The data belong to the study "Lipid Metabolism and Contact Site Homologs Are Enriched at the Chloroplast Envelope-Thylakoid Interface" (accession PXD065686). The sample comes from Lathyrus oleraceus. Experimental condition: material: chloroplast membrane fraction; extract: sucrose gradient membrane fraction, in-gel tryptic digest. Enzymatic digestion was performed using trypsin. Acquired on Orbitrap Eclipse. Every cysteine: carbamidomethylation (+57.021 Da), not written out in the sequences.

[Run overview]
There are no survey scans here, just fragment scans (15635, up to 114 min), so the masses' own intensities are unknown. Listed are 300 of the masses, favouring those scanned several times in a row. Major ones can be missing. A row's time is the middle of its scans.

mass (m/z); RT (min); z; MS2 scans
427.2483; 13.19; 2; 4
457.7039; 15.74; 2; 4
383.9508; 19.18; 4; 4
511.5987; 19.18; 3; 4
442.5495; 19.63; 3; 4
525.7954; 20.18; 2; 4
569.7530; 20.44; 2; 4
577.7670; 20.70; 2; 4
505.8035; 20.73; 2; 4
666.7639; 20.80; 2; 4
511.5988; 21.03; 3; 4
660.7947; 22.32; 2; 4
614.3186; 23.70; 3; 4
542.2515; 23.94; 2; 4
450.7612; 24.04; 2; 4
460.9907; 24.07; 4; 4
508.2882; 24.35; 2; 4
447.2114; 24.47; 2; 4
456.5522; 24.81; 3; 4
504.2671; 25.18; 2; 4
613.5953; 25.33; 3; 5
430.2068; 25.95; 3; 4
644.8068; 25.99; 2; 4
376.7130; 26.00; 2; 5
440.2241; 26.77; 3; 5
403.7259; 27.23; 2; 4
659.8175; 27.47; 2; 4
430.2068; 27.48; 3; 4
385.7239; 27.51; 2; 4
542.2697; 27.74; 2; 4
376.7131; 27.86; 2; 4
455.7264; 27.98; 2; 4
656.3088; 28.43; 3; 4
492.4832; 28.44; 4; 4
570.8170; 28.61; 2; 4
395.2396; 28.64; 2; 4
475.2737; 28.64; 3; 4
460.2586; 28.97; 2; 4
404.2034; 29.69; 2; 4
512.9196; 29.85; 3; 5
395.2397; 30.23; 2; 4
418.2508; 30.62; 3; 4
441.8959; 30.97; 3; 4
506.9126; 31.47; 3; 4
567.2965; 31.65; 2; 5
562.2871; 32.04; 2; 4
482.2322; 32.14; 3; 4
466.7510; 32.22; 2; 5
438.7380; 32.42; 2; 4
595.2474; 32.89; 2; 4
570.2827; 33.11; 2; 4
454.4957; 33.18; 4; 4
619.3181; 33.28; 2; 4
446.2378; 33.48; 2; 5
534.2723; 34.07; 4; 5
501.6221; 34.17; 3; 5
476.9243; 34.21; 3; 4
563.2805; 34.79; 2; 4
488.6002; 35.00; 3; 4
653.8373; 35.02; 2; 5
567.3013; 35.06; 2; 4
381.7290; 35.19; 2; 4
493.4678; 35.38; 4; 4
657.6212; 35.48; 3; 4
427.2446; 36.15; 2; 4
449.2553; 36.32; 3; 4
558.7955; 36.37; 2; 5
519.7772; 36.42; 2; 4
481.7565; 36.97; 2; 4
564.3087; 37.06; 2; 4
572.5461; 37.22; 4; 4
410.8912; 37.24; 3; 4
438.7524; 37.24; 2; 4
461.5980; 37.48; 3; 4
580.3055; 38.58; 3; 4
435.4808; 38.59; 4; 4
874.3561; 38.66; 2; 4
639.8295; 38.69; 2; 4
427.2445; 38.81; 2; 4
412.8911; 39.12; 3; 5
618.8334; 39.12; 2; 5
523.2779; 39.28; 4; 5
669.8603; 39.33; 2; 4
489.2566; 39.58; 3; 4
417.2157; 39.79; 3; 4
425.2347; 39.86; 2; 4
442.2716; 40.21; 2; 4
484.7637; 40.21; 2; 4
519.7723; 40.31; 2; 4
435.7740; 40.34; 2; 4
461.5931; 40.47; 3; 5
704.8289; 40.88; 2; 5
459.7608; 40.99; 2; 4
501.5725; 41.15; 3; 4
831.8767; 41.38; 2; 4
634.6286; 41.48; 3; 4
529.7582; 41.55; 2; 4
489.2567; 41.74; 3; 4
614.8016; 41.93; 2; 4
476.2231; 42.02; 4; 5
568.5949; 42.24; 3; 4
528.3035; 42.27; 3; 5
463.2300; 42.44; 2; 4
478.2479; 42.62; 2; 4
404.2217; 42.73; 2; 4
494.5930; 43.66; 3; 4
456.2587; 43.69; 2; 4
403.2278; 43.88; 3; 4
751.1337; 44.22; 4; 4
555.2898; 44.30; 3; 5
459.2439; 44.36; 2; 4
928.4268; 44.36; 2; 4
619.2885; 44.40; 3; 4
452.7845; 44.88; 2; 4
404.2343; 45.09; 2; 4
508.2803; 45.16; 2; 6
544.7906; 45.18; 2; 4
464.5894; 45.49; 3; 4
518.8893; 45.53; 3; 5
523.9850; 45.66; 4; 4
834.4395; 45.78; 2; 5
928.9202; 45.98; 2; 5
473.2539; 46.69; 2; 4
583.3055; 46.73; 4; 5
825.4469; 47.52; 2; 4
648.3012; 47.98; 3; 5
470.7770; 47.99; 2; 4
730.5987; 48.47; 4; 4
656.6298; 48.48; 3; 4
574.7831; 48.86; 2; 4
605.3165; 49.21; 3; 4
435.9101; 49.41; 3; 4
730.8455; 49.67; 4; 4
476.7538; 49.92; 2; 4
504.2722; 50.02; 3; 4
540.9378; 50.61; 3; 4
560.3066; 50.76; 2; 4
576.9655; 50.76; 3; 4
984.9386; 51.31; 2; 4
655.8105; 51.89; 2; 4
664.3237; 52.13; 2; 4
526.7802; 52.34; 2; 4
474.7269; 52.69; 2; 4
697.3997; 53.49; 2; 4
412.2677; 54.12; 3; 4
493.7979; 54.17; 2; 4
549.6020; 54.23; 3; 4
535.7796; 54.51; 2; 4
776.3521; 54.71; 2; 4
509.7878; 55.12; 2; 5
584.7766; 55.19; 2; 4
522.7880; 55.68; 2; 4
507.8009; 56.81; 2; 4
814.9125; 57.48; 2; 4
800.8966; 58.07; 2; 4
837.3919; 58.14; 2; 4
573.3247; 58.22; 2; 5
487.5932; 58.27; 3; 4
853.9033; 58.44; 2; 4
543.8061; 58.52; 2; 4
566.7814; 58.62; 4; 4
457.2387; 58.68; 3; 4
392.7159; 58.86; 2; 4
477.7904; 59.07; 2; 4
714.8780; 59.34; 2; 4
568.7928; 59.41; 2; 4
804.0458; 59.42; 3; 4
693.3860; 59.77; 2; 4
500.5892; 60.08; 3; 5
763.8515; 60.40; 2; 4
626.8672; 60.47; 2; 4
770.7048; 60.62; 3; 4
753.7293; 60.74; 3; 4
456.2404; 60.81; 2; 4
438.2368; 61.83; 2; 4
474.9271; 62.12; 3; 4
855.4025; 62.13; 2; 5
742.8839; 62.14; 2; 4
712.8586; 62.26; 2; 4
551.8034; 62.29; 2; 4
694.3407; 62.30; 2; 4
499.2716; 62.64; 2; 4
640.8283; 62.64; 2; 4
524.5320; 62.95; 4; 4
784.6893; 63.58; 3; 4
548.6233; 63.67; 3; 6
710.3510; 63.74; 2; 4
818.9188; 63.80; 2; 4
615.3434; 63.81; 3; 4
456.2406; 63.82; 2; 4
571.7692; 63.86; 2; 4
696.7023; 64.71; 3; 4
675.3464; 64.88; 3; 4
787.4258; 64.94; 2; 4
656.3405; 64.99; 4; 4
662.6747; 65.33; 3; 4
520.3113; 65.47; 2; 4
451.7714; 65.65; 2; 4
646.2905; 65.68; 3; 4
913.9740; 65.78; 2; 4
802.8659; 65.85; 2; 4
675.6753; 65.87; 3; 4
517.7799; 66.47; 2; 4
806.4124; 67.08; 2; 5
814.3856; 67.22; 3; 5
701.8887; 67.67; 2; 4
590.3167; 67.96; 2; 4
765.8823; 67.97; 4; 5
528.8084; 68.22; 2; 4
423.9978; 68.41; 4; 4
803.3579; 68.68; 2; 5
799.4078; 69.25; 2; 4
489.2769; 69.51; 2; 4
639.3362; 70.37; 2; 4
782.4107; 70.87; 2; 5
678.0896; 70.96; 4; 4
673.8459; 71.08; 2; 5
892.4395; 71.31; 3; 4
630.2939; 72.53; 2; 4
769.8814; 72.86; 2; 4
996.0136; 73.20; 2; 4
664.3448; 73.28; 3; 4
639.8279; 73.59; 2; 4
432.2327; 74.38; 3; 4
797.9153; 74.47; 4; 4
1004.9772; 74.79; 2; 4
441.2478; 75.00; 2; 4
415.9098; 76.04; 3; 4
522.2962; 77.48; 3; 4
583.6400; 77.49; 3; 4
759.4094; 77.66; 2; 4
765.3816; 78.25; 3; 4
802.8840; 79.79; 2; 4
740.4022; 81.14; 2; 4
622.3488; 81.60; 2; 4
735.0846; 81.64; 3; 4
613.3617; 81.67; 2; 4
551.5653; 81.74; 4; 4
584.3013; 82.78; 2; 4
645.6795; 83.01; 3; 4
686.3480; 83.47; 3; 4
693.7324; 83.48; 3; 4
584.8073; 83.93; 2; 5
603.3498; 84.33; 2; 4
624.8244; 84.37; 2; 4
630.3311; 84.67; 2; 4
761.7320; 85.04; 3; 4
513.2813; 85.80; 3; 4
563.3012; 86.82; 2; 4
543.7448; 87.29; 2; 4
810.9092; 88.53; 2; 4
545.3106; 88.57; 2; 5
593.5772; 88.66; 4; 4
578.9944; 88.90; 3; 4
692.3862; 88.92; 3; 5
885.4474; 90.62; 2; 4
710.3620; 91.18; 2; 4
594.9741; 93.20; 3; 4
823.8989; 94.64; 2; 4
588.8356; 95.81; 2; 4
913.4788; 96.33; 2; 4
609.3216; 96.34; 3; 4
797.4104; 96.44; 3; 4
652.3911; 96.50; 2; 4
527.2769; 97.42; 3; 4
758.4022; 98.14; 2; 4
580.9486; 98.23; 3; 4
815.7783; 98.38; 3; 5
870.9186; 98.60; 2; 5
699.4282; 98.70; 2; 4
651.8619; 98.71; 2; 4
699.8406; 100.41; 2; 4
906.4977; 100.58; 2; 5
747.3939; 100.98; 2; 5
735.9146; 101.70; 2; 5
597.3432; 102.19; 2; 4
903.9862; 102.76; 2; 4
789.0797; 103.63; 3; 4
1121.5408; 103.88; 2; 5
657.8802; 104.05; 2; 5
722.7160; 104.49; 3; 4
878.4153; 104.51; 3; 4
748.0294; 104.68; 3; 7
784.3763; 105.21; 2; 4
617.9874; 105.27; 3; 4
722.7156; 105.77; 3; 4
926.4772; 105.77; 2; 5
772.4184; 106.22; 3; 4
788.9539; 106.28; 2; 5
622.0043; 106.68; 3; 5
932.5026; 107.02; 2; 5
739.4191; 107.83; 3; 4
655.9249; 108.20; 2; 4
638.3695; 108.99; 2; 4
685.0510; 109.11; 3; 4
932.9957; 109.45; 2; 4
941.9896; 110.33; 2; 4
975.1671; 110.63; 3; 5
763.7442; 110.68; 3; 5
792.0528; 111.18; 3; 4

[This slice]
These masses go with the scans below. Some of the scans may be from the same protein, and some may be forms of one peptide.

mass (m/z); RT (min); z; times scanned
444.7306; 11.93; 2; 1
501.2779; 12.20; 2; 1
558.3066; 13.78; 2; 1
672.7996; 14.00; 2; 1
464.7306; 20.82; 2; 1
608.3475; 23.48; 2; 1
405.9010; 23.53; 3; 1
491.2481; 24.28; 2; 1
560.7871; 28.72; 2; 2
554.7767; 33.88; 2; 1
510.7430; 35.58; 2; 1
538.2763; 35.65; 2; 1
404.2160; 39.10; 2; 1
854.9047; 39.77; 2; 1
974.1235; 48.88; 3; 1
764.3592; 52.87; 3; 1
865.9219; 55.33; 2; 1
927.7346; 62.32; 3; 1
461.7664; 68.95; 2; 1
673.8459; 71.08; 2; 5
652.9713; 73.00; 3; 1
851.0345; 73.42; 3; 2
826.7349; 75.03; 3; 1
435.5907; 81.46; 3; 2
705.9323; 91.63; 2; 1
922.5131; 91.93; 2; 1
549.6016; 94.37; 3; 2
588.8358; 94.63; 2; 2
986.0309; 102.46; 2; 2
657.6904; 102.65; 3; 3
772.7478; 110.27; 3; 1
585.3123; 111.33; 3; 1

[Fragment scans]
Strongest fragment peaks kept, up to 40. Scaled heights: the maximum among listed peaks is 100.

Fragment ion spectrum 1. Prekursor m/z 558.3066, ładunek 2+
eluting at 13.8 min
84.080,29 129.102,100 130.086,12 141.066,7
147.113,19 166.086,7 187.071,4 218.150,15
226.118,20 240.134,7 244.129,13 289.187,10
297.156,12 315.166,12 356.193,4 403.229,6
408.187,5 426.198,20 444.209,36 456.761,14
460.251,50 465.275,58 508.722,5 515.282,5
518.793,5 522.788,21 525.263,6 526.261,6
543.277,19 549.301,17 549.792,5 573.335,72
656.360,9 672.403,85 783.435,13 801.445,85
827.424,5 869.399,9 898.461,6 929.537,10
Peak assignments: y1 = 147.113; y2 = 218.150; y3 = 289.187; y4 = 403.229; y5 = 460.251; y6 = 573.335; y7 = 672.403; y8 = 801.445; y9 = 929.537; y9 2+ = 465.275; y10 2+ = 522.788; b2 = 187.071; b3 = 315.166; b4 = 444.209; b5 = 543.277; b6 = 656.360; b8 = 827.424; b9 = 898.461; y1-H2O = 129.102; y1-NH3 = 130.086; y8-H2O = 783.435; y9-NH3 2+ = 456.761; b3-H2O = 297.156; b4-H2O = 426.198; b5-H2O = 525.263; a5 = 515.282; precursor-H2O 2+ = 549.301; precursor-NH3 2+ = 549.792; internal-DK = 244.129; internal-LGNA = 356.193; Imm-K-NH3 = 84.080
Best hit: ADKEVLGNAAK
Probability correct: 99%
Could also be: n/a

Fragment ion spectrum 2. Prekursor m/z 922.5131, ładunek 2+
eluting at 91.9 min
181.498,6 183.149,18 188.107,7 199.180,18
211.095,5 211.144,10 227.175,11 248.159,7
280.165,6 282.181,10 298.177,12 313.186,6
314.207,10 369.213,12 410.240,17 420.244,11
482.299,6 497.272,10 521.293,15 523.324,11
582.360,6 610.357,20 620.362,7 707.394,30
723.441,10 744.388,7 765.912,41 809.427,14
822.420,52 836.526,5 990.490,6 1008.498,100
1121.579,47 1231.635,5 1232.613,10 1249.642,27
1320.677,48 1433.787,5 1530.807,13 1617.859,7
Peak assignments: y2 = 248.159; y4 = 420.244; y5 = 521.293; y6 = 620.362; y7 = 707.394; y8 = 822.420; y9 = 1008.498; y10 = 1121.579; y11 = 1249.642; y12 = 1320.677; y14 = 1530.807; y14 2+ = 765.912; y15 = 1617.859; y15 2+ = 809.427; b2 = 227.175; b3 = 314.207; b7 = 723.441; b8 = 836.526; y9-H2O = 990.490; y11-H2O = 1231.635; y11-NH3 = 1232.613; a2 = 199.180; internal-PI-CO = 183.149; internal-PI = 211.144; internal-ISP-H2O = 280.165; internal-PIA = 282.181; internal-ISP = 298.177; internal-IAQ = 313.186; internal-SPIA = 369.213; internal-PIAQ = 410.240; internal-PIAQI = 523.324
Best hit: IISPIAQIWN(deam)SVTTATK
Probability correct: 99%
Could also be: n/a

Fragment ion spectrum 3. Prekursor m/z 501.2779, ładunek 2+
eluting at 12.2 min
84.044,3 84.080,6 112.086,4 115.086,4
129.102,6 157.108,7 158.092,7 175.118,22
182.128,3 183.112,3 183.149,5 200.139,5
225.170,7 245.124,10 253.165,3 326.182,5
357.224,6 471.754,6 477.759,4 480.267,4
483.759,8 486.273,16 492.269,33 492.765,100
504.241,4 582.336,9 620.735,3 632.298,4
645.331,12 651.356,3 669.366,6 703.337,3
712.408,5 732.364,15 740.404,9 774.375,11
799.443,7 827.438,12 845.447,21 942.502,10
Peak assignments: y1 = 175.118; y6 = 645.331; y7 = 732.364; y8 = 845.447; b3 = 357.224; b5 = 582.336; b6 = 669.366; b7 = 740.404; b8 = 827.438; y1-H2O = 157.108; y1-NH3 = 158.092; y2-NH3 = 245.124; b2-NH3 = 253.165; b6-H2O = 651.356; b6-H2O 2+ = 326.182; a7 = 712.408; a8 = 799.443; precursor-H2O 2+ = 492.269; precursor-NH3 2+ = 492.765; Imm-Q-NH3 = 84.044; Imm-R-NH3 = 112.086
Best hit: RLSPQSASR
Probability correct: 99%
Could also be: n/a

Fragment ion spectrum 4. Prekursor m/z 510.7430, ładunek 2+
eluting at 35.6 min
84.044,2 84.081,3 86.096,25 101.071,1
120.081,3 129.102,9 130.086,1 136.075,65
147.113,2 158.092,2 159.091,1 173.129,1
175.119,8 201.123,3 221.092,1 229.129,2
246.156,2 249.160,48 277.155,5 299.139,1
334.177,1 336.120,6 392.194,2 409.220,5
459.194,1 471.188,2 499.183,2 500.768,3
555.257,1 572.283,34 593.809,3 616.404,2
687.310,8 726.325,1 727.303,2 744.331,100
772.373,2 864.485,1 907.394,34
Peak assignments: y1 = 175.119; y2 = 246.156; y3 = 409.220; y4 = 572.283; y5 = 687.310; y6 = 744.331; y7 = 907.394; b2 = 277.155; b3 = 334.177; y1-NH3 = 158.092; y2-NH3 = 229.129; y3-NH3 = 392.194; y4-NH3 = 555.257; y6-H2O = 726.325; y6-NH3 = 727.303; a2 = 249.160; internal-YG = 221.092; internal-YGD = 336.120; internal-YGDY = 499.183; Imm-L/I = 86.096; Imm-Y = 136.075
Best hit: LYGDYYAR
Probability correct: 99%
Could also be: n/a

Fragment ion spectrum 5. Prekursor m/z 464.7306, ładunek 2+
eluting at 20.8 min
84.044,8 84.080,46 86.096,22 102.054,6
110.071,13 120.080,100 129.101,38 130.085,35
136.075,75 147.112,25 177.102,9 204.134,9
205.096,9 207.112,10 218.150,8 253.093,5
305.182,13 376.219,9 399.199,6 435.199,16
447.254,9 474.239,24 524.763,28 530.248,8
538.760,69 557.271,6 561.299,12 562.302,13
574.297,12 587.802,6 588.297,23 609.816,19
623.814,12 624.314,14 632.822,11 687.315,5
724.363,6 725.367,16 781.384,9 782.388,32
Peak assignments: y1 = 147.112; y2 = 204.134; y3 = 305.182; y4 = 376.219; y5 = 447.254; y6 = 561.299; y7 = 724.363; y8 = 781.384; b2 = 205.096; y1-H2O = 129.101; y1-NH3 = 130.085; a2 = 177.102; Imm-K-NH3 = 84.080; Imm-F = 120.080; Imm-Y = 136.075
Best hit: FGYNAATGK
Probability correct: 99%
Could also be: n/a

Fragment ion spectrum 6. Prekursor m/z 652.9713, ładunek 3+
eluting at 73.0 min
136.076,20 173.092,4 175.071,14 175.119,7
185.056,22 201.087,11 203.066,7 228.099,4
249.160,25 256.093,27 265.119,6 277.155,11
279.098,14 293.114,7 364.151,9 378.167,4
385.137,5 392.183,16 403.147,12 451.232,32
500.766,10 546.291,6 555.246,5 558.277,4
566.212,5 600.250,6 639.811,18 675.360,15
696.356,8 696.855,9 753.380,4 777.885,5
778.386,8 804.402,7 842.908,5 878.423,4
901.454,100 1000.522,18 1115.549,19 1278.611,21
Peak assignments: y1 = 175.119; y5 = 675.360; y6 = 804.402; y7 = 901.454; y7 2+ = 451.232; y8 = 1000.522; y8 2+ = 500.766; y9 = 1115.549; y9 2+ = 558.277; y10 = 1278.611; y10 2+ = 639.811; y11 2+ = 696.356; y12 2+ = 777.885; b2 = 203.066; b4 = 403.147; b5 = 566.212; b2-H2O = 185.056; b3-H2O = 256.093; b4-H2O = 385.137; a2 = 175.071; internal-AE-CO = 173.092; internal-AE = 201.087; internal-YI-CO = 249.160; internal-EY-CO = 265.119; internal-YI = 277.155; internal-YD = 279.098; internal-EY = 293.114; internal-AEY = 364.151; internal-YDV = 378.167; internal-IYD = 392.183; internal-YIYD = 555.246; Imm-Y = 136.076; y11 2+ isotope = 696.855; y12 2+ isotope = 778.386
Best hit: DSAEYIYDVPEGWKER
Probability correct: 99%
Could also be: n/a

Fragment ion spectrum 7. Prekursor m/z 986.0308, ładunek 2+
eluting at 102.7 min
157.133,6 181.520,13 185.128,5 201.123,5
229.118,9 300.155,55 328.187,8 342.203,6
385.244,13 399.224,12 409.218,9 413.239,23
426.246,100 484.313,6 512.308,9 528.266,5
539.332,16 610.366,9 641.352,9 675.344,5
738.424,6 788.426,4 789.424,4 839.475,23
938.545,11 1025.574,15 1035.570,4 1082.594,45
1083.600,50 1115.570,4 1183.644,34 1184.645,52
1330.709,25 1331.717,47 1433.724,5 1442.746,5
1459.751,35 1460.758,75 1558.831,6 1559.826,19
Peak assignments: y4 = 426.246; y5 = 539.332; y6 = 610.366; y7 = 738.424; y8 = 839.475; y9 = 938.545; y10 = 1025.574; y11 = 1082.594; y12 = 1183.644; y13 = 1330.709; y14 = 1459.751; y15 = 1558.831; b2 = 185.128; b3 = 300.155; b4 = 413.239; b5 = 512.308; b6 = 641.352; b7 = 788.426; y4-NH3 = 409.218; a2 = 157.133; a4 = 385.244; a5 = 484.313; internal-VT = 201.123; internal-LD = 229.118; internal-DLV = 328.187; internal-LDL = 342.203; y11 isotope = 1083.600
Best hit: ALDLVEFTGSVTQAIPGPR
Probability correct: 99%
Could also be: n/a

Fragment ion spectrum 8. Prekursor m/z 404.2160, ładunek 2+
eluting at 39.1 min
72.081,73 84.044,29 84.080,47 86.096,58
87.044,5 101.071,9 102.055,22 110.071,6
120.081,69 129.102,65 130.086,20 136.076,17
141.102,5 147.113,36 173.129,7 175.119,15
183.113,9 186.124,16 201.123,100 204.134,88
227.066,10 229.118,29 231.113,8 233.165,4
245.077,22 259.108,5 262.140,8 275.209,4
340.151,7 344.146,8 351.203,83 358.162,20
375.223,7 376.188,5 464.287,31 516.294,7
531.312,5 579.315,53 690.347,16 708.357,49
Peak assignments: y1 = 147.113; y2 = 204.134; y3 = 351.203; y4 = 464.287; y5 = 579.315; y6 = 708.357; b2 = 229.118; b3 = 344.146; y1-H2O = 129.102; y1-NH3 = 130.086; y2-H2O = 186.124; y6-H2O = 690.347; a2 = 201.123; internal-ED-H2O = 227.066; internal-ED = 245.077; internal-EDL-H2O = 340.151; internal-EDL = 358.162; internal-DLF = 376.188; Imm-V = 72.081; Imm-E-H2O = 84.044; Imm-K-NH3 = 84.080; Imm-L/I = 86.096; Imm-E = 102.055; Imm-F = 120.081
Best hit: VEDLFGK
Probability correct: 99%
Could also be: n/a

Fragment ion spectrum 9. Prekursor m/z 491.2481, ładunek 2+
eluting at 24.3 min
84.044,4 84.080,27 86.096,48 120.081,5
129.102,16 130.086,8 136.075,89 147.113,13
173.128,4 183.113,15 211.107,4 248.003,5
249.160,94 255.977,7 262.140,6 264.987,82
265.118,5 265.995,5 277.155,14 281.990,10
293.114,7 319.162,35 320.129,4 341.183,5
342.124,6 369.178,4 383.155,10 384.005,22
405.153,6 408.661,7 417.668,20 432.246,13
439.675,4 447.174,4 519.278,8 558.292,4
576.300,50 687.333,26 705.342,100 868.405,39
Peak assignments: y1 = 147.113; y2 = 262.140; y3 = 319.162; y4 = 432.246; y5 = 519.278; y6 = 576.300; y7 = 705.342; y8 = 868.405; b2 = 277.155; y1-H2O = 129.102; y1-NH3 = 130.086; y6-H2O = 558.292; y7-H2O = 687.333; a2 = 249.160; internal-YE-CO = 265.118; internal-YE = 293.114; Imm-E-H2O = 84.044; Imm-K-NH3 = 84.080; Imm-L/I = 86.096; Imm-Y = 136.075
Best hit: LYEGSIGDK
Probability correct: 99%
Could also be: n/a

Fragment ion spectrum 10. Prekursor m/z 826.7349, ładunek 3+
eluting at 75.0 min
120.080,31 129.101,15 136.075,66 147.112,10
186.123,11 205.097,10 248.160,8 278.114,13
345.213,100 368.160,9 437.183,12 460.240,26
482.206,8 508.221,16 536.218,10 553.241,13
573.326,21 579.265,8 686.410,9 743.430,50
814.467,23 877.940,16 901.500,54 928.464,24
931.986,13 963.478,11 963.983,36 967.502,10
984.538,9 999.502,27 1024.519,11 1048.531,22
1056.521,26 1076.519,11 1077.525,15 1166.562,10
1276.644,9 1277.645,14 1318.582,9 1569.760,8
Peak assignments: y1 = 147.112; y2 = 248.160; y3 = 345.213; y4 = 460.240; y5 = 573.326; y6 = 686.410; y7 = 743.430; y8 = 814.467; y9 = 901.500; y10 = 1048.531; y12 = 1276.644; y18 2+ = 963.478; b2 = 205.097; b3 = 368.160; b4 = 482.206; b5 = 553.241; y1-H2O = 129.101; y10-CH4SO = 984.538; b5-NH3 = 536.218; internal-GK = 186.123; internal-YN = 278.114; Imm-F = 120.080; Imm-Y = 136.075; y12 isotope = 1277.645
Best hit: FGYNAATGKYEDLM(ox)SAGIIDPTK
Probability correct: 99%
Could also be: n/a

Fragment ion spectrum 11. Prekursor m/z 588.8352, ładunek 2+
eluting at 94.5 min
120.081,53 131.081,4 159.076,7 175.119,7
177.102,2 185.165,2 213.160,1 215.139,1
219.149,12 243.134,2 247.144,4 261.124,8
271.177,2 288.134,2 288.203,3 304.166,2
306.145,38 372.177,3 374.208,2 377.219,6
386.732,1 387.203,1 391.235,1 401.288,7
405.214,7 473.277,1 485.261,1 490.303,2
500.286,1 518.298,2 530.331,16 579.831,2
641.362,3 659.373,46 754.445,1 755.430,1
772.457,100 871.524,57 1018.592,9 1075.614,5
Peak assignments: y1 = 175.119; y2 = 288.203; y3 = 401.288; y4 = 530.331; y5 = 659.373; y6 = 772.457; y6 2+ = 386.732; y7 = 871.524; y8 = 1018.592; y9 = 1075.614; b2 = 159.076; b3 = 306.145; b4 = 405.214; b5 = 518.298; y2-NH3 = 271.177; y5-H2O = 641.362; y6-H2O = 754.445; y6-NH3 = 755.430; b3-H2O = 288.134; b4-H2O = 387.203; b5-H2O = 500.286; a2 = 131.081; a4 = 377.219; a5 = 490.303; precursor-H2O 2+ = 579.831; internal-VL-CO = 185.165; internal-VL = 213.160; internal-LE-CO = 215.139; internal-FV-CO = 219.149; internal-LE = 243.134; internal-FV = 247.144; internal-GFV = 304.166; internal-LEE = 372.177; internal-LEEI = 485.261; Imm-F = 120.081
Best hit: TGFVLEEILR
Probability correct: 99%
Could also be: n/a

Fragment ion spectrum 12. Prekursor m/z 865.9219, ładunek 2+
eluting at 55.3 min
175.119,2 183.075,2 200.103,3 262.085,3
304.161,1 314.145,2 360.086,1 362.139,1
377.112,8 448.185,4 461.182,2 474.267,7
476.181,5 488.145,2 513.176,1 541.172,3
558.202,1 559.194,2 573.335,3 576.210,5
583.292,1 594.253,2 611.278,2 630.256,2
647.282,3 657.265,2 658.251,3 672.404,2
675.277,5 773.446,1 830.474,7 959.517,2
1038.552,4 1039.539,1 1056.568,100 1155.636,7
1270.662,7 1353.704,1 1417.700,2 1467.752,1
Peak assignments: y1 = 175.119; y2 = 304.161; y4 = 474.267; y5 = 573.335; y6 = 672.404; y7 = 773.446; y8 = 830.474; y9 = 959.517; y10 = 1056.568; y11 = 1155.636; y12 = 1270.662; y13 = 1417.700; b2 = 200.103; b3 = 314.145; b4 = 461.182; b5 = 576.210; b6 = 675.277; y10-H2O = 1038.552; y10-NH3 = 1039.539; y13-CH4SO = 1353.704; y14-CH4SO = 1467.752; b2-NH3 = 183.075; b5-H2O = 558.202; b6-CH4SO = 611.278; b6-H2O = 657.265; b6-NH3 = 658.251; a6 = 647.282; internal-NM(ox) = 262.085; internal-M(ox)DV = 362.139; internal-NM(ox)D = 377.112; internal-NM(ox)DV = 476.181
Best hit: AQNM(ox)DVPEGTVVGLER
Probability correct: 99%
Could also be: n/a

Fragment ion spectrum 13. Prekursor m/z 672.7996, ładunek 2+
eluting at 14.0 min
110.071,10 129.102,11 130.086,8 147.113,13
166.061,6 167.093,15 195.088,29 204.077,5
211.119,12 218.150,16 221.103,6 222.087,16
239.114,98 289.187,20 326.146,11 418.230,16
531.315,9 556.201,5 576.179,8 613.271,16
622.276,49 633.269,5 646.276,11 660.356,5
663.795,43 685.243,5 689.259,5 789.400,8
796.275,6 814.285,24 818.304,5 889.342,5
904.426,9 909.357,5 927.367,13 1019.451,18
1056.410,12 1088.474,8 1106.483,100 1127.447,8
Peak assignments: y1 = 147.113; y2 = 218.150; y3 = 289.187; y4 = 418.230; y5 = 531.315; y6 = 660.356; y7 = 789.400; y8 = 904.426; y9 = 1019.451; y10 = 1106.483; y11 2+ = 622.276; b2 = 239.114; b3 = 326.146; b5 = 556.201; b6 = 685.243; b7 = 814.285; b8 = 927.367; b9 = 1056.410; b10 = 1127.447; y1-H2O = 129.102; y1-NH3 = 130.086; y10-H2O = 1088.474; y11-H2O 2+ = 613.271; b2-H2O = 221.103; b7-H2O = 796.275; b8-H2O = 909.357; a2 = 211.119; precursor-H2O 2+ = 663.795; Imm-H = 110.071
Best hit: THSDDEEIEAAK
Probability correct: 99%
Could also be: n/a

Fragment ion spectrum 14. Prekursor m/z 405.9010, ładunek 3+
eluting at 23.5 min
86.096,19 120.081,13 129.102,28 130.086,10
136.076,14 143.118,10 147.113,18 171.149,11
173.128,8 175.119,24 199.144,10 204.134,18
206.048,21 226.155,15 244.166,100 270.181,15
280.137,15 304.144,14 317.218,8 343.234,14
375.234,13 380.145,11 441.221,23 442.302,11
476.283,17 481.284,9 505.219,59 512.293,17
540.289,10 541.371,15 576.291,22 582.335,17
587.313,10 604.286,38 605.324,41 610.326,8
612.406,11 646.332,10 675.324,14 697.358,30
Peak assignments: y1 = 147.113; y2 = 244.166; y3 = 343.234; y4 = 442.302; y5 = 541.371; y6 = 612.406; b2 = 304.144; b4 = 505.219; b5 = 604.286; b6 = 675.324; y1-H2O = 129.102; y1-NH3 = 130.086; y2-H2O = 226.155; b4-CH4SO = 441.221; b5-CH4SO = 540.289; a5 = 576.291; internal-VAV = 270.181
Best hit: RM(ox)SNVAVVVPK
Probability correct: 99%
Could also be: n/a

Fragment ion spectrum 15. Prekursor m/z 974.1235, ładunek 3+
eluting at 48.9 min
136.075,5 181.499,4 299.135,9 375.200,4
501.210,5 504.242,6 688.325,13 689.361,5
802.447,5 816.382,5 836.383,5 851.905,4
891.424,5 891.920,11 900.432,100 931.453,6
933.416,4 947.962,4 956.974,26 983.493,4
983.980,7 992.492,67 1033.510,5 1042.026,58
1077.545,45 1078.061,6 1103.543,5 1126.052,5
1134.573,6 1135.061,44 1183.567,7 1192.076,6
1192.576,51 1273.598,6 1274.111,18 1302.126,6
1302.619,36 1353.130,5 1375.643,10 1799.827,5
Peak assignments: y3 = 375.200; y4 = 504.242; y6 = 689.361; y7 = 802.447; y15 2+ = 816.382; y16 2+ = 851.905; y17 2+ = 900.432; y18 2+ = 956.974; y19 2+ = 992.492; y20 2+ = 1042.026; y21 2+ = 1077.545; y22 2+ = 1135.061; y23 2+ = 1192.576; y24 2+ = 1274.111; y25 2+ = 1302.619; y26 2+ = 1353.130; b26 2+ = 1273.598; y17-H2O 2+ = 891.424; y17-NH3 2+ = 891.920; y18-H2O 2+ = 947.962; y19-H2O 2+ = 983.493; y19-NH3 2+ = 983.980; y20-NH3 2+ = 1033.510; y22-H2O 2+ = 1126.052; y23-H2O 2+ = 1183.567; b4-H2O = 299.135; Imm-Y = 136.075
Best hit: GASTGYDN(deam)AVALPAGGRGDEEELGKENNK
Probability correct: 99%
Could also be: n/a

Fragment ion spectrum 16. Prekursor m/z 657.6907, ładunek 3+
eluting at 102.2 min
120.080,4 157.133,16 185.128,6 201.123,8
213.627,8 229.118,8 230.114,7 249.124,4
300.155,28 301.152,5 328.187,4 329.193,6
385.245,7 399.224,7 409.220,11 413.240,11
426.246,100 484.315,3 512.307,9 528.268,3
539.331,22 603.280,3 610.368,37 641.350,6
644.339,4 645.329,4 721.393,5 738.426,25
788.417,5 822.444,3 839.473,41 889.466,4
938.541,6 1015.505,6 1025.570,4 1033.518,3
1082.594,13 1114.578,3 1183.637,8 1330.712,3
The same neutral mass as scan 7, in a different charge state and at about the same time. The peaks in common include that scan's y6, y7, y8, y9, y10, y11, y12 and y13.
Peak assignments: y3 = 329.193; y4 = 426.246; y4 2+ = 213.627; y5 = 539.331; y6 = 610.368; y7 = 738.426; y8 = 839.473; y9 = 938.541; y10 = 1025.570; y11 = 1082.594; y12 = 1183.637; y13 = 1330.712; b2 = 185.128; b3 = 300.155; b4 = 413.240; b5 = 512.307; b6 = 641.350; b7 = 788.417; b8 = 889.466; b10 = 1033.518; y4-NH3 = 409.220; y7-NH3 = 721.393; y8-NH3 = 822.444; b10-H2O = 1015.505; b11-H2O = 1114.578; a2 = 157.133; a4 = 385.245; a5 = 484.315; internal-VT = 201.123; internal-LD = 229.118; internal-TQ = 230.114; internal-FT = 249.124; internal-TQA = 301.152; internal-DLV = 328.187; Imm-F = 120.080
Best hit: ALDLVEFTGSVTQAIPGPR
Probability correct: 99%
Could also be: n/a

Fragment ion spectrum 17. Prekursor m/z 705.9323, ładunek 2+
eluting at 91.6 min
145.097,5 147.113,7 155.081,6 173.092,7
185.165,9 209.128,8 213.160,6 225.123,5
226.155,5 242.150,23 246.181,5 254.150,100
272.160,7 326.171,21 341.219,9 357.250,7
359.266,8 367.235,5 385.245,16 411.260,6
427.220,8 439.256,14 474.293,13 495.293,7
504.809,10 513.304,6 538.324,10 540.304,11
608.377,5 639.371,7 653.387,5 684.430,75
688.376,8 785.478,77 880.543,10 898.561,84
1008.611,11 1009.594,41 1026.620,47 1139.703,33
Peak assignments: y1 = 147.113; y2 = 246.181; y3 = 359.266; y4 = 474.293; y6 = 684.430; y7 = 785.478; y8 = 898.561; y9 = 1026.620; y10 = 1139.703; b2 = 173.092; b3 = 272.160; b4 = 385.245; b5 = 513.304; y8-H2O = 880.543; y9-H2O = 1008.611; y9-NH3 = 1009.594; y9-H2O 2+ = 504.809; b2-H2O = 155.081; b3-H2O = 254.150; b4-H2O = 367.235; b5-H2O = 495.293; b6-H2O = 608.377; a2 = 145.097; a4 = 357.250; internal-VL-CO = 185.165; internal-VL = 213.160; internal-LQ = 242.150; internal-PID = 326.171; internal-VLQ = 341.219; internal-TPID = 427.220; internal-PIDI = 439.256; internal-PIDIV = 538.324
Best hit: ATVLQLTPIDIVK
Probability correct: 99%
Could also be: n/a

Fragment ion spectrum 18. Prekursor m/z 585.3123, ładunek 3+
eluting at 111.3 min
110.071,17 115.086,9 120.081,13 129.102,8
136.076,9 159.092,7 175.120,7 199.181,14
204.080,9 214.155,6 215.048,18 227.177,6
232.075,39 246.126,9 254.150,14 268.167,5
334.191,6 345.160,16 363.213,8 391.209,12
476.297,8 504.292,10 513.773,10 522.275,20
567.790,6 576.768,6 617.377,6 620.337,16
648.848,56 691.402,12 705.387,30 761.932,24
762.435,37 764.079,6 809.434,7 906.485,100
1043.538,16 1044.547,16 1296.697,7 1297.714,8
Peak assignments: y1 = 175.120; y6 = 809.434; y7 = 906.485; y8 = 1043.538; y8 2+ = 522.275; y10 2+ = 620.337; y11 = 1296.697; y11 2+ = 648.848; y12 2+ = 705.387; y13 2+ = 761.932; b2 = 232.075; b3 = 345.160; a2 = 204.080; internal-LI-CO = 199.181; internal-LI = 227.177; internal-GPV = 254.150; internal-IGP = 268.167; internal-PVH = 334.191; internal-GPVH = 391.209; Imm-H = 110.071; Imm-F = 120.081; Imm-W = 159.092; y13 2+ isotope = 762.435; y8 isotope = 1044.547
Best hit: ACLIGPVHPTFWLSR
Probability correct: 99%
Could also be: n/a

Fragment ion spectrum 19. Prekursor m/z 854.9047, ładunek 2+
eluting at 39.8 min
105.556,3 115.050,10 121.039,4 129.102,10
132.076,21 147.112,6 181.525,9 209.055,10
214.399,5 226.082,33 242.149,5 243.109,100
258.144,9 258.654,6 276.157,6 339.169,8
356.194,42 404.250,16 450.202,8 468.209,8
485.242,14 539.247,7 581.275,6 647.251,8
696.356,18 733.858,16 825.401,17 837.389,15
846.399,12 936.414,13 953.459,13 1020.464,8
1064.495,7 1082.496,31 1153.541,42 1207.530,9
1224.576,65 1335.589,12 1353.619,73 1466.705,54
Peak assignments: y1 = 147.112; y2 = 276.157; y3 = 404.250; y5 = 696.356; y6 = 825.401; y7 = 953.459; y8 = 1082.496; y9 = 1153.541; y10 = 1224.576; y11 = 1353.619; y12 = 1466.705; y12 2+ = 733.858; b2 = 243.109; b3 = 356.194; b4 = 485.242; y1-H2O = 129.102; y2-H2O = 258.144; y8-H2O = 1064.495; b2-NH3 = 226.082; b3-NH3 = 339.169; b4-NH3 = 468.209; b5-NH3 = 539.247; precursor-NH3 2+ = 846.399; internal-QI = 242.149
Best hit: NQIEAAEQEYEKEK
Probability correct: 99%
Could also be: n/a

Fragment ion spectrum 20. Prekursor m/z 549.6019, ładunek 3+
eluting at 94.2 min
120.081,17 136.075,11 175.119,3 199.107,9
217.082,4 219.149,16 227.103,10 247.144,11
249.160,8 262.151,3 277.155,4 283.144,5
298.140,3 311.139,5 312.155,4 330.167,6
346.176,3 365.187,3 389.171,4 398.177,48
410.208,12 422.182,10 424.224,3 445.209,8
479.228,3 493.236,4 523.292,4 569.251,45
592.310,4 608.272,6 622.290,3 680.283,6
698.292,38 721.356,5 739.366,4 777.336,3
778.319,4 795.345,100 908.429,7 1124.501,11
Peak assignments: y1 = 175.119; y2 = 262.151; y3 = 422.182; y4 = 569.251; y5 = 698.292; y6 = 795.345; y6 2+ = 398.177; y7 = 908.429; y9 = 1124.501; b2 = 247.144; b3 = 410.208; b4 = 523.292; b6 = 739.366; y5-H2O = 680.283; y6-H2O = 777.336; y6-NH3 = 778.319; y6-H2O 2+ = 389.171; b5-H2O = 592.310; b6-H2O = 721.356; a2 = 219.149; internal-PE-CO = 199.107; internal-SE = 217.082; internal-PE = 227.103; internal-YL-CO = 249.160; internal-YL = 277.155; internal-FY-CO = 283.144; internal-FY = 311.139; internal-LSE-H2O = 312.155; internal-LSE = 330.167; internal-FYL = 424.224; Imm-F = 120.081; Imm-Y = 136.075
Best hit: VFYLSELPEFCSR
Probability correct: 99%
Could also be: n/a

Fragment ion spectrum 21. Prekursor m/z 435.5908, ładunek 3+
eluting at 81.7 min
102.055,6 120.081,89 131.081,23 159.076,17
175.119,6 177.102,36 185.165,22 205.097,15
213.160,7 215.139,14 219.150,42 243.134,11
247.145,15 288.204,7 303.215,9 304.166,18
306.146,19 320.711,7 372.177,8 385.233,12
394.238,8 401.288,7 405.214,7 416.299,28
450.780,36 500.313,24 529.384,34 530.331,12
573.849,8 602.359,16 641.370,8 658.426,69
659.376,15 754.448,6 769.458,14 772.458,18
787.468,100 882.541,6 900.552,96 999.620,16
Relative to scan 11, the neutral mass is about 128.09 Da heavier. Recurring here: scan 11's b2, b3 and b4. Shifted by that mass: that scan's y1 to 303.215 (y2 here), y2 to 416.299 (y3 here), y3 to 529.384 (y4 here), y4 to 658.426 (y5 here), y5 to 787.468 (y6 here).
Peak assignments: y2 = 303.215; y3 = 416.299; y4 = 529.384; y5 = 658.426; y6 = 787.468; y6 2+ = 394.238; y7 = 900.552; y7 2+ = 450.780; y8 = 999.620; y8 2+ = 500.313; y9 2+ = 573.849; y10 2+ = 602.359; b2 = 159.076; b3 = 306.146; b4 = 405.214; y5-H2O 2+ = 320.711; y6-H2O = 769.458; y6-H2O 2+ = 385.233; y7-H2O = 882.541; a2 = 131.081; internal-GF-CO = 177.102; internal-VL-CO = 185.165; internal-GF = 205.097; internal-VL = 213.160; internal-LE-CO = 215.139; internal-FV-CO = 219.150; internal-LE = 243.134; internal-FV = 247.145; internal-GFV = 304.166; internal-LEE = 372.177; Imm-E = 102.055; Imm-F = 120.081
Best hit: TGFVLEEILRK
Probability correct: 99%
Could also be: n/a

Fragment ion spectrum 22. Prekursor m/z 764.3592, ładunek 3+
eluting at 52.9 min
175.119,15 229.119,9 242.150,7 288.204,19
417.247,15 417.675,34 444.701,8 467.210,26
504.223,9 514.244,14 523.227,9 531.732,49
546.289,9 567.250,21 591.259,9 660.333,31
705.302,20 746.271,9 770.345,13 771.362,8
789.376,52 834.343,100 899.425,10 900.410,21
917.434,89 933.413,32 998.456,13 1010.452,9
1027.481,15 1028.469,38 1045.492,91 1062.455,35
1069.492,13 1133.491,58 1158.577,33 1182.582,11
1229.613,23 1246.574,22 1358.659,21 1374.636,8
Peak assignments: y1 = 175.119; y2 = 288.204; y3 = 417.247; y4 = 546.289; y5 = 660.333; y6 = 789.376; y7 = 917.434; y8 = 1045.492; y9 = 1158.577; y10 = 1229.613; y11 = 1358.659; b4 = 504.223; b5 = 591.259; b6 = 705.302; b7 = 834.343; b7 2+ = 417.675; b8 = 933.413; b8 2+ = 467.210; b9 = 1062.455; b9 2+ = 531.732; b10 = 1133.491; b10 2+ = 567.250; b11 = 1246.574; b12 = 1374.636; y6-H2O = 771.362; y7-H2O = 899.425; y7-NH3 = 900.410; y8-H2O = 1027.481; y8-NH3 = 1028.469; y8-H2O 2+ = 514.244; b7-CH4SO = 770.345; b9-CH4SO = 998.456; b10-CH4SO = 1069.492; b11-CH4SO = 1182.582; internal-EV = 229.119; internal-LQ = 242.150
Best hit: RM(ox)EASNEVEALQQENEELR
Probability correct: 99%
Could also be: n/a

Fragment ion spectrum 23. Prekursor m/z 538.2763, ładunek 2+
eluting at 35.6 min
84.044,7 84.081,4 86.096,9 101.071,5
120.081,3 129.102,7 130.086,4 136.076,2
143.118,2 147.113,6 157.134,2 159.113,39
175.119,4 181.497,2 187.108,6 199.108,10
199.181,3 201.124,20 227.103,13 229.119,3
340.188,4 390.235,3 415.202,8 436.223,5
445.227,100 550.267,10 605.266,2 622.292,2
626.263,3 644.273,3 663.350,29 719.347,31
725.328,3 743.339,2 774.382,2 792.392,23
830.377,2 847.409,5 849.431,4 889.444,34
Peak assignments: y1 = 147.113; y4 = 390.235; y5 = 550.267; y6 = 663.350; y7 = 792.392; y8 = 889.444; y8 2+ = 445.227; b2 = 187.108; b7 = 743.339; b8 = 830.377; y1-H2O = 129.102; y1-NH3 = 130.086; y7-H2O = 774.382; y8-H2O 2+ = 436.223; b7-H2O = 725.328; a2 = 159.113; internal-PE-CO = 199.108; internal-PE = 227.103; internal-PEL = 340.188; internal-PELCGS = 644.273; Imm-E-H2O = 84.044; Imm-K-NH3 = 84.081; Imm-L/I = 86.096
Best hit: SVPELCGSVK
Probability correct: 99%
Could also be: n/a

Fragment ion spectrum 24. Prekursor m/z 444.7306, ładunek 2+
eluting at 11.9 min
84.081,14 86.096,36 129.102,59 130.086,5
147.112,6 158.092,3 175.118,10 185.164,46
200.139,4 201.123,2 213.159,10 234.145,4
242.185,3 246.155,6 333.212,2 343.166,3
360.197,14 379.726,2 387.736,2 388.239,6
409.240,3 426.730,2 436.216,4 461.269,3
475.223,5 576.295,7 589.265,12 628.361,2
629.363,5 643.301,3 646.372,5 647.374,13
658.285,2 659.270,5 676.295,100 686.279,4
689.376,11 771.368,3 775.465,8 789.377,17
Peak assignments: y1 = 175.118; y2 = 246.155; y3 = 360.197; y4 = 475.223; y5 = 589.265; y6 = 676.295; y7 = 789.377; b2 = 213.159; b6 = 643.301; y1-NH3 = 158.092; y3-NH3 = 343.166; y6-H2O = 658.285; y6-NH3 = 659.270; y7-H2O = 771.368; a2 = 185.164; precursor-NH3 2+ = 436.216; internal-LS = 201.123; Imm-L/I = 86.096
Best hit: VLSNDNAR
Probability correct: 99%
Could also be: n/a
Likely co-fragmented peptide: AKLDQVSK, 2+, precursor 444.76. Ions: y1 = 147.112; b2 = 200.139; y2 = 234.145; y3 = 333.212; y4 = 461.269; y5 = 576.295; y6 = 689.376

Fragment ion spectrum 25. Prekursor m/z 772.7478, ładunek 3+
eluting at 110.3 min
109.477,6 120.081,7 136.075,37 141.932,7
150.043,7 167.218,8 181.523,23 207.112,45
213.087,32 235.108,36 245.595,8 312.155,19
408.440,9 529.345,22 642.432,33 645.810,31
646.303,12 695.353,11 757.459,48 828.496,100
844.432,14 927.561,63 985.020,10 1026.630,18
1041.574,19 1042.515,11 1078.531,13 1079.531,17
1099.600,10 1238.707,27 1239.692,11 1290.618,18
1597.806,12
Peak assignments: y4 = 529.345; y5 = 642.432; y6 = 757.459; y7 = 828.496; y8 = 927.561; y9 = 1026.630; y11 = 1238.707; y17 2+ = 985.020; y18 2+ = 1041.574; b2 = 235.108; b9 = 1078.531; b11 = 1290.618; b11 2+ = 645.810; a2 = 207.112; internal-PD = 213.087; internal-PDV = 312.155; Imm-F = 120.081; Imm-Y = 136.075; b9 isotope = 1079.531
Best hit: YALN(deam)EKPFNPDVVADLIQLR
Probability correct: 50%
Could also be: YALNEKPFN(deam)PDVVADLIQLR, probability 35%
The site of the modification is ambiguous.

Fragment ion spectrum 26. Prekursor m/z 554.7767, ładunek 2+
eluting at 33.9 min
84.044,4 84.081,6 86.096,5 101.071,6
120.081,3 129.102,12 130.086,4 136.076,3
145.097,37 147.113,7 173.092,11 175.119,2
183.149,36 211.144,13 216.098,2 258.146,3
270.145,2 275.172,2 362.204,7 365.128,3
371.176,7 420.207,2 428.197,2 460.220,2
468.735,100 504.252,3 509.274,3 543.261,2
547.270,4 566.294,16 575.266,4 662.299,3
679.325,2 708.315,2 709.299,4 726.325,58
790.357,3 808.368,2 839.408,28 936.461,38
Peak assignments: y1 = 147.113; y2 = 275.172; y3 = 362.204; y4 = 509.274; y5 = 566.294; y6 = 726.325; y7 = 839.408; y7 2+ = 420.207; y8 = 936.461; y8 2+ = 468.735; y9 2+ = 504.252; b2 = 173.092; b3 = 270.145; b5 = 543.261; y1-H2O = 129.102; y1-NH3 = 130.086; y2-NH3 = 258.146; y6-H2O = 708.315; y6-NH3 = 709.299; y8-NH3 2+ = 460.220; a2 = 145.097; internal-PL-CO = 183.149; internal-PL = 211.144; internal-SQ = 216.098; internal-CGF = 365.128; internal-PLC = 371.176; internal-PLCG = 428.197; internal-PLCGF = 575.266; internal-PLCGFS = 662.299; Imm-Q-NH3 = 84.044; Imm-K-NH3 = 84.081; Imm-L/I = 86.096; Imm-Q = 101.071; Imm-F = 120.081
Best hit: TAPLCGFSQK
Probability correct: 99%
Could also be: n/a

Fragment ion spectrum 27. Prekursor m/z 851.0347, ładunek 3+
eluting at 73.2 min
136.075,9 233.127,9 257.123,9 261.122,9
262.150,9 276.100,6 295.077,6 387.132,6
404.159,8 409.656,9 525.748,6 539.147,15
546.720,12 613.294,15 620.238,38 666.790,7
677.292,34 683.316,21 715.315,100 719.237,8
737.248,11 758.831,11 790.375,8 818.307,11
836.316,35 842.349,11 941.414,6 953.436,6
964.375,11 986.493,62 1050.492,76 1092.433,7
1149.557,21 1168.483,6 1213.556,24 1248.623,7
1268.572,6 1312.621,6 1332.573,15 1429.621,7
Peak assignments: no assignments
Best hit: no peptide assigned

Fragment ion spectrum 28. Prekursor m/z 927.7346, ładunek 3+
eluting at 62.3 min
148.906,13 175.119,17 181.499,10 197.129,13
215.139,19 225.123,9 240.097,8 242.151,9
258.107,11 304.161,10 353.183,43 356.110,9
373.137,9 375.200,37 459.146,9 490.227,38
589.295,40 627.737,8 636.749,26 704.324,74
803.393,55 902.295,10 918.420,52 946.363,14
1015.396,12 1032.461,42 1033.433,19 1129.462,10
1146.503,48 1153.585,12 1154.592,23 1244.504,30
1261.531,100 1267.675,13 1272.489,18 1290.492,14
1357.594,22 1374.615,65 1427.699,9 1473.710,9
Peak assignments: y1 = 175.119; y2 = 304.161; y3 = 375.200; y4 = 490.227; y5 = 589.295; y6 = 704.324; y7 = 803.393; y8 = 918.420; y9 = 1032.461; y10 = 1146.503; y11 = 1261.531; y12 = 1374.615; b8 = 946.363; y11-NH3 = 1244.504; y12-NH3 = 1357.594; b2-H2O = 225.123; b3-H2O = 353.183; b9-H2O = 1015.396; b12-H2O = 1290.492; a2 = 215.139; internal-QE-H2O = 240.097; internal-LQ = 242.151; internal-QE = 258.107; internal-QED = 373.137; internal-DNND = 459.146
Best hit: ELQEDSDESSTSVIDNNDVDVDAER
Probability correct: 99%
Could also be: n/a

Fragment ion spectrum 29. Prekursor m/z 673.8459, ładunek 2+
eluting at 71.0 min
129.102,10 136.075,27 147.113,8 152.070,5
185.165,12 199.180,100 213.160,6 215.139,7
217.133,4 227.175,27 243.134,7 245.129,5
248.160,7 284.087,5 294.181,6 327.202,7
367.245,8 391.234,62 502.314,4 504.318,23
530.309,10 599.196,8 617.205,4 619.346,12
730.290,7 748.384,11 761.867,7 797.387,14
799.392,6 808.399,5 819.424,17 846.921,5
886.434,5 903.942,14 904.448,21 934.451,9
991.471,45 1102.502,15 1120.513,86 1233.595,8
Peak assignments: y1 = 147.113; y2 = 294.181; y3 = 391.234; y4 = 504.318; y5 = 619.346; y6 = 748.384; y7 = 819.424; y8 = 934.451; y9 = 991.471; y10 = 1120.513; y11 = 1233.595; b2 = 227.175; y1-H2O = 129.102; y10-H2O = 1102.502; a2 = 199.180; internal-IE-CO = 215.139; internal-PF-CO = 217.133; internal-IE = 243.134; internal-PF = 245.129
Best hit: IIEGDAEDLPFK
Probability correct: 99%
Could also be: n/a

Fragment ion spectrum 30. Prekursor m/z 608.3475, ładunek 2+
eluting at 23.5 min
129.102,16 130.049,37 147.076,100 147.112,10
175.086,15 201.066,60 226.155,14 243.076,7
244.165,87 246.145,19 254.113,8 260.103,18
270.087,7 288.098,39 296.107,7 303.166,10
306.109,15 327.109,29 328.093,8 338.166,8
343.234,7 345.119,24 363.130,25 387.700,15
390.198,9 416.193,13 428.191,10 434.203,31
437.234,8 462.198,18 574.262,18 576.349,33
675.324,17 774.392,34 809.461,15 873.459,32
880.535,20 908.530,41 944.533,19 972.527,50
The same neutral mass as scan 14, in a different charge state and at about the same time. Recurring here: that scan's b6, y1, y2 and y3.
Peak assignments: y1 = 147.112; y2 = 244.165; y3 = 343.234; b6 = 675.324; b6 2+ = 338.166; b7 = 774.392; b7 2+ = 387.700; b8 = 873.459; b8 2+ = 437.234; b9 = 972.527; y1-H2O = 129.102; y2-H2O = 226.155; b8-CH4SO = 809.461; b9-CH4SO = 908.530; a9 = 944.533; precursor-CH4SO 2+ = 576.349
Best hit: RM(ox)SNVAVVVPK
Probability correct: 99%
Could also be: n/a

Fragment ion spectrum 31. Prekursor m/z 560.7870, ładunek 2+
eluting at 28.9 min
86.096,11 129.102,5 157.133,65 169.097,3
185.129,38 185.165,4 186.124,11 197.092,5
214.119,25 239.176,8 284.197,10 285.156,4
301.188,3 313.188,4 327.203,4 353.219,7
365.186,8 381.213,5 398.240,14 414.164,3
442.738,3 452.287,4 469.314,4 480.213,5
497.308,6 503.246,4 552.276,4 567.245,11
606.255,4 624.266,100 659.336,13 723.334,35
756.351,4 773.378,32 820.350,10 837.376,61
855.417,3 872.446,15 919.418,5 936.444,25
Peak assignments: y3 = 365.186; y4 = 480.213; y5 = 567.245; y6 = 624.266; y7 = 723.334; y8 = 837.376; y9 = 936.444; b2 = 185.129; b3 = 284.197; b4 = 398.240; b5 = 497.308; y1-H2O = 129.102; y3-CH4SO = 301.188; y5-CH4SO = 503.246; y6-H2O = 606.255; y7-CH4SO = 659.336; y8-CH4SO = 773.378; y8-NH3 = 820.350; y9-CH4SO = 872.446; y9-NH3 = 919.418; b4-NH3 = 381.213; a2 = 157.133; a5 = 469.314; precursor-NH3 2+ = 552.276; internal-VN-CO = 186.124; internal-VN = 214.119; internal-VNV = 313.188; internal-LVN = 327.203; Imm-L/I = 86.096
Best hit: ALVNVGSDM(ox)AK
Probability correct: 99%
Could also be: n/a

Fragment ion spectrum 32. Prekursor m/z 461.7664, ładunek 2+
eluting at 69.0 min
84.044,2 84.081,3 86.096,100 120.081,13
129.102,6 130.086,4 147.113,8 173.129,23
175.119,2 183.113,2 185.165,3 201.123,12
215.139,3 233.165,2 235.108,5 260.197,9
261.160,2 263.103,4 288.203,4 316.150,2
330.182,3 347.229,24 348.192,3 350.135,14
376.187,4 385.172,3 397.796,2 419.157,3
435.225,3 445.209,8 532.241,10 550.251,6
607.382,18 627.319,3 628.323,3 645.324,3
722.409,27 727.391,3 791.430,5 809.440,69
Peak assignments: y1 = 147.113; y2 = 260.197; y3 = 347.229; y5 = 607.382; y6 = 722.409; y7 = 809.440; b2 = 201.123; b3 = 316.150; y1-H2O = 129.102; y1-NH3 = 130.086; y7-H2O = 791.430; b2-H2O = 183.113; b4-H2O = 445.209; b6-H2O = 645.324; a2 = 173.129; internal-FL-CO = 233.165; internal-DF-CO = 235.108; internal-FL = 261.160; internal-DF = 263.103; internal-FLS-H2O = 330.182; internal-FLS = 348.192; internal-SDF = 350.135; internal-DFL = 376.187; Imm-K-NH3 = 84.081; Imm-L/I = 86.096; Imm-F = 120.081
Best hit: ISDFLSLK
Probability correct: 99%
Could also be: n/a

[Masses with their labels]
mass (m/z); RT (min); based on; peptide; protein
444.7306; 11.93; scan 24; VLSNDNAR; a variant or close relative of RuBisCO large subunit-binding protein subunit beta, chloroplastic (P08927)
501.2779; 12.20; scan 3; RLSPQSASR; transaldolase (A0A9D5AMD5)
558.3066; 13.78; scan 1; ADKEVLGNAAK; RuBisCO large subunit-binding protein subunit beta, chloroplastic (P08927)
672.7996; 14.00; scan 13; THSDDEEIEAAK; transaldolase (A0A9D5AMD5)
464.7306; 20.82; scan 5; FGYNAATGK; a variant or close relative of RuBisCO large subunit-binding protein subunit beta, chloroplastic (P08927)
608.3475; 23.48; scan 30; RM(ox)SNVAVVVPK; Uncharacterized protein (A0A9D5AUG2)
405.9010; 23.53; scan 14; RM(ox)SNVAVVVPK; Uncharacterized protein (A0A9D5AUG2)
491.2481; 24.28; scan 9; LYEGSIGDK; Protein kinase domain-containing protein (A0A9D4W3U7)
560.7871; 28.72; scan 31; ALVNVGSDM(ox)AK; transaldolase (A0A9D5AMD5)
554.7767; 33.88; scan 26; TAPLCGFSQK; Bifunctional monothiol glutaredoxin-S16 (A0A9D4VYI3)
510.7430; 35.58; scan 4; LYGDYYAR; Protein-S-isoprenylcysteine O-methyltransferase (A0A9D4XKX7)
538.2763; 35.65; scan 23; SVPELCGSVK; Bifunctional monothiol glutaredoxin-S16 (A0A9D4VYI3)
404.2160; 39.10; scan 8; VEDLFGK; transaldolase (A0A9D5AMD5)
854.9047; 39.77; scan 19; NQIEAAEQEYEKEK; RuBisCO large subunit-binding protein subunit beta, chloroplastic (P08927)
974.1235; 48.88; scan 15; GASTGYDN(deam)AVALPAGGRGDEEELGKENNK; PSBO
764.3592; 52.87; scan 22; RM(ox)EASNEVEALQQENEELR; C3H1-type domain-containing protein (A0A9D5AD63)
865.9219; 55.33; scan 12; AQNM(ox)DVPEGTVVGLER; Protein kinase domain-containing protein (A0A9D4W3U7)
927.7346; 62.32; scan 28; ELQEDSDESSTSVIDNNDVDVDAER; C3H1-type domain-containing protein (A0A9D5AD63)
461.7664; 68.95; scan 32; ISDFLSLK; phosphoglycolate phosphatase (A0A9D5B3P2) (or a close relative)
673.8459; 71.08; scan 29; IIEGDAEDLPFK; MPBQ/MBSQ family SAM-binding methyltransferase profile domain-containing protein (A0A9D4W4Q2)
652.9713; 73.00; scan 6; DSAEYIYDVPEGWKER; PsbP C-terminal domain-containing protein (A0A9D5AK63)
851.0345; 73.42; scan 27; not assigned; -
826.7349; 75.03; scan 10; FGYNAATGKYEDLM(ox)SAGIIDPTK; a variant or close relative of RuBisCO large subunit-binding protein subunit beta, chloroplastic (P08927)
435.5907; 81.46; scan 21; TGFVLEEILRK; Armadillo-like repeats domain-containing protein (A0A9D4W7Y8)
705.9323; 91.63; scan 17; ATVLQLTPIDIVK; Protein-S-isoprenylcysteine O-methyltransferase (A0A9D4XKX7)
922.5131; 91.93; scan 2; IISPIAQIWN(deam)SVTTATK; Uncharacterized protein (A0A9D4ZTV3)
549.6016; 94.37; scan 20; VFYLSELPEFCSR; Armadillo-like repeats domain-containing protein (A0A9D4W7Y8)
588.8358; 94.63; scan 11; TGFVLEEILR; Armadillo-like repeats domain-containing protein (A0A9D4W7Y8)
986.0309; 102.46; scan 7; ALDLVEFTGSVTQAIPGPR; Armadillo-like repeats domain-containing protein (A0A9D4W7Y8)
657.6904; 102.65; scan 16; ALDLVEFTGSVTQAIPGPR; Armadillo-like repeats domain-containing protein (A0A9D4W7Y8)
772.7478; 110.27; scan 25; YALN(deam)EKPFNPDVVADLIQLR (site uncertain); Armadillo-like repeats domain-containing protein (A0A9D4W7Y8)
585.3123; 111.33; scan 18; ACLIGPVHPTFWLSR; MPBQ/MBSQ family SAM-binding methyltransferase profile domain-containing protein (A0A9D4W4Q2)

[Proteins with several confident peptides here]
- Scans 1, 5, 10, 19 and 24: 5 peptides of RuBisCO large subunit-binding protein subunit beta, chloroplastic (P08927) or of its close relatives.
- Scans 3, 8, 13 and 31: 4 peptides of transaldolase (KIW84_042157, A0A9D5AMD5). These scans cover residues 139-149, 250-261, 334-342 and 384-390 of its 397 residues.
- Scans 4 and 17: 2 peptides of Protein-S-isoprenylcysteine O-methyltransferase (KIW84_044580, A0A9D4XKX7). These scans cover residues 112-124 and 236-243 of its 412 residues.
- Scans 7, 11, 16, 20, 21 and 25: 5 peptides of Armadillo-like repeats domain-containing protein (KIW84_063209, A0A9D4W7Y8). These scans cover residues 88-106, 182-192, 196-215 and 268-280 of its 330 residues.
- Scans 9 and 12: 2 peptides of Protein kinase domain-containing protein (KIW84_060781, A0A9D4W3U7). These scans cover residues 129-137 and 366-381 of its 631 residues.
- Scans 18 and 29: 2 peptides of MPBQ/MBSQ family SAM-binding methyltransferase profile domain-containing protein (KIW84_061622, A0A9D4W4Q2). These scans cover residues 171-182 and 218-232 of its 347 residues.
- Scans 22 and 28: 2 peptides of C3H1-type domain-containing protein (KIW84_065990, A0A9D5AD63). These scans cover residues 96-114 and 186-210 of its 424 residues.
- Scans 23 and 26: 2 peptides of Bifunctional monothiol glutaredoxin-S16 (KIW84_076692, A0A9D4VYI3). These scans cover residues 121-130 and 218-227 of its 297 residues.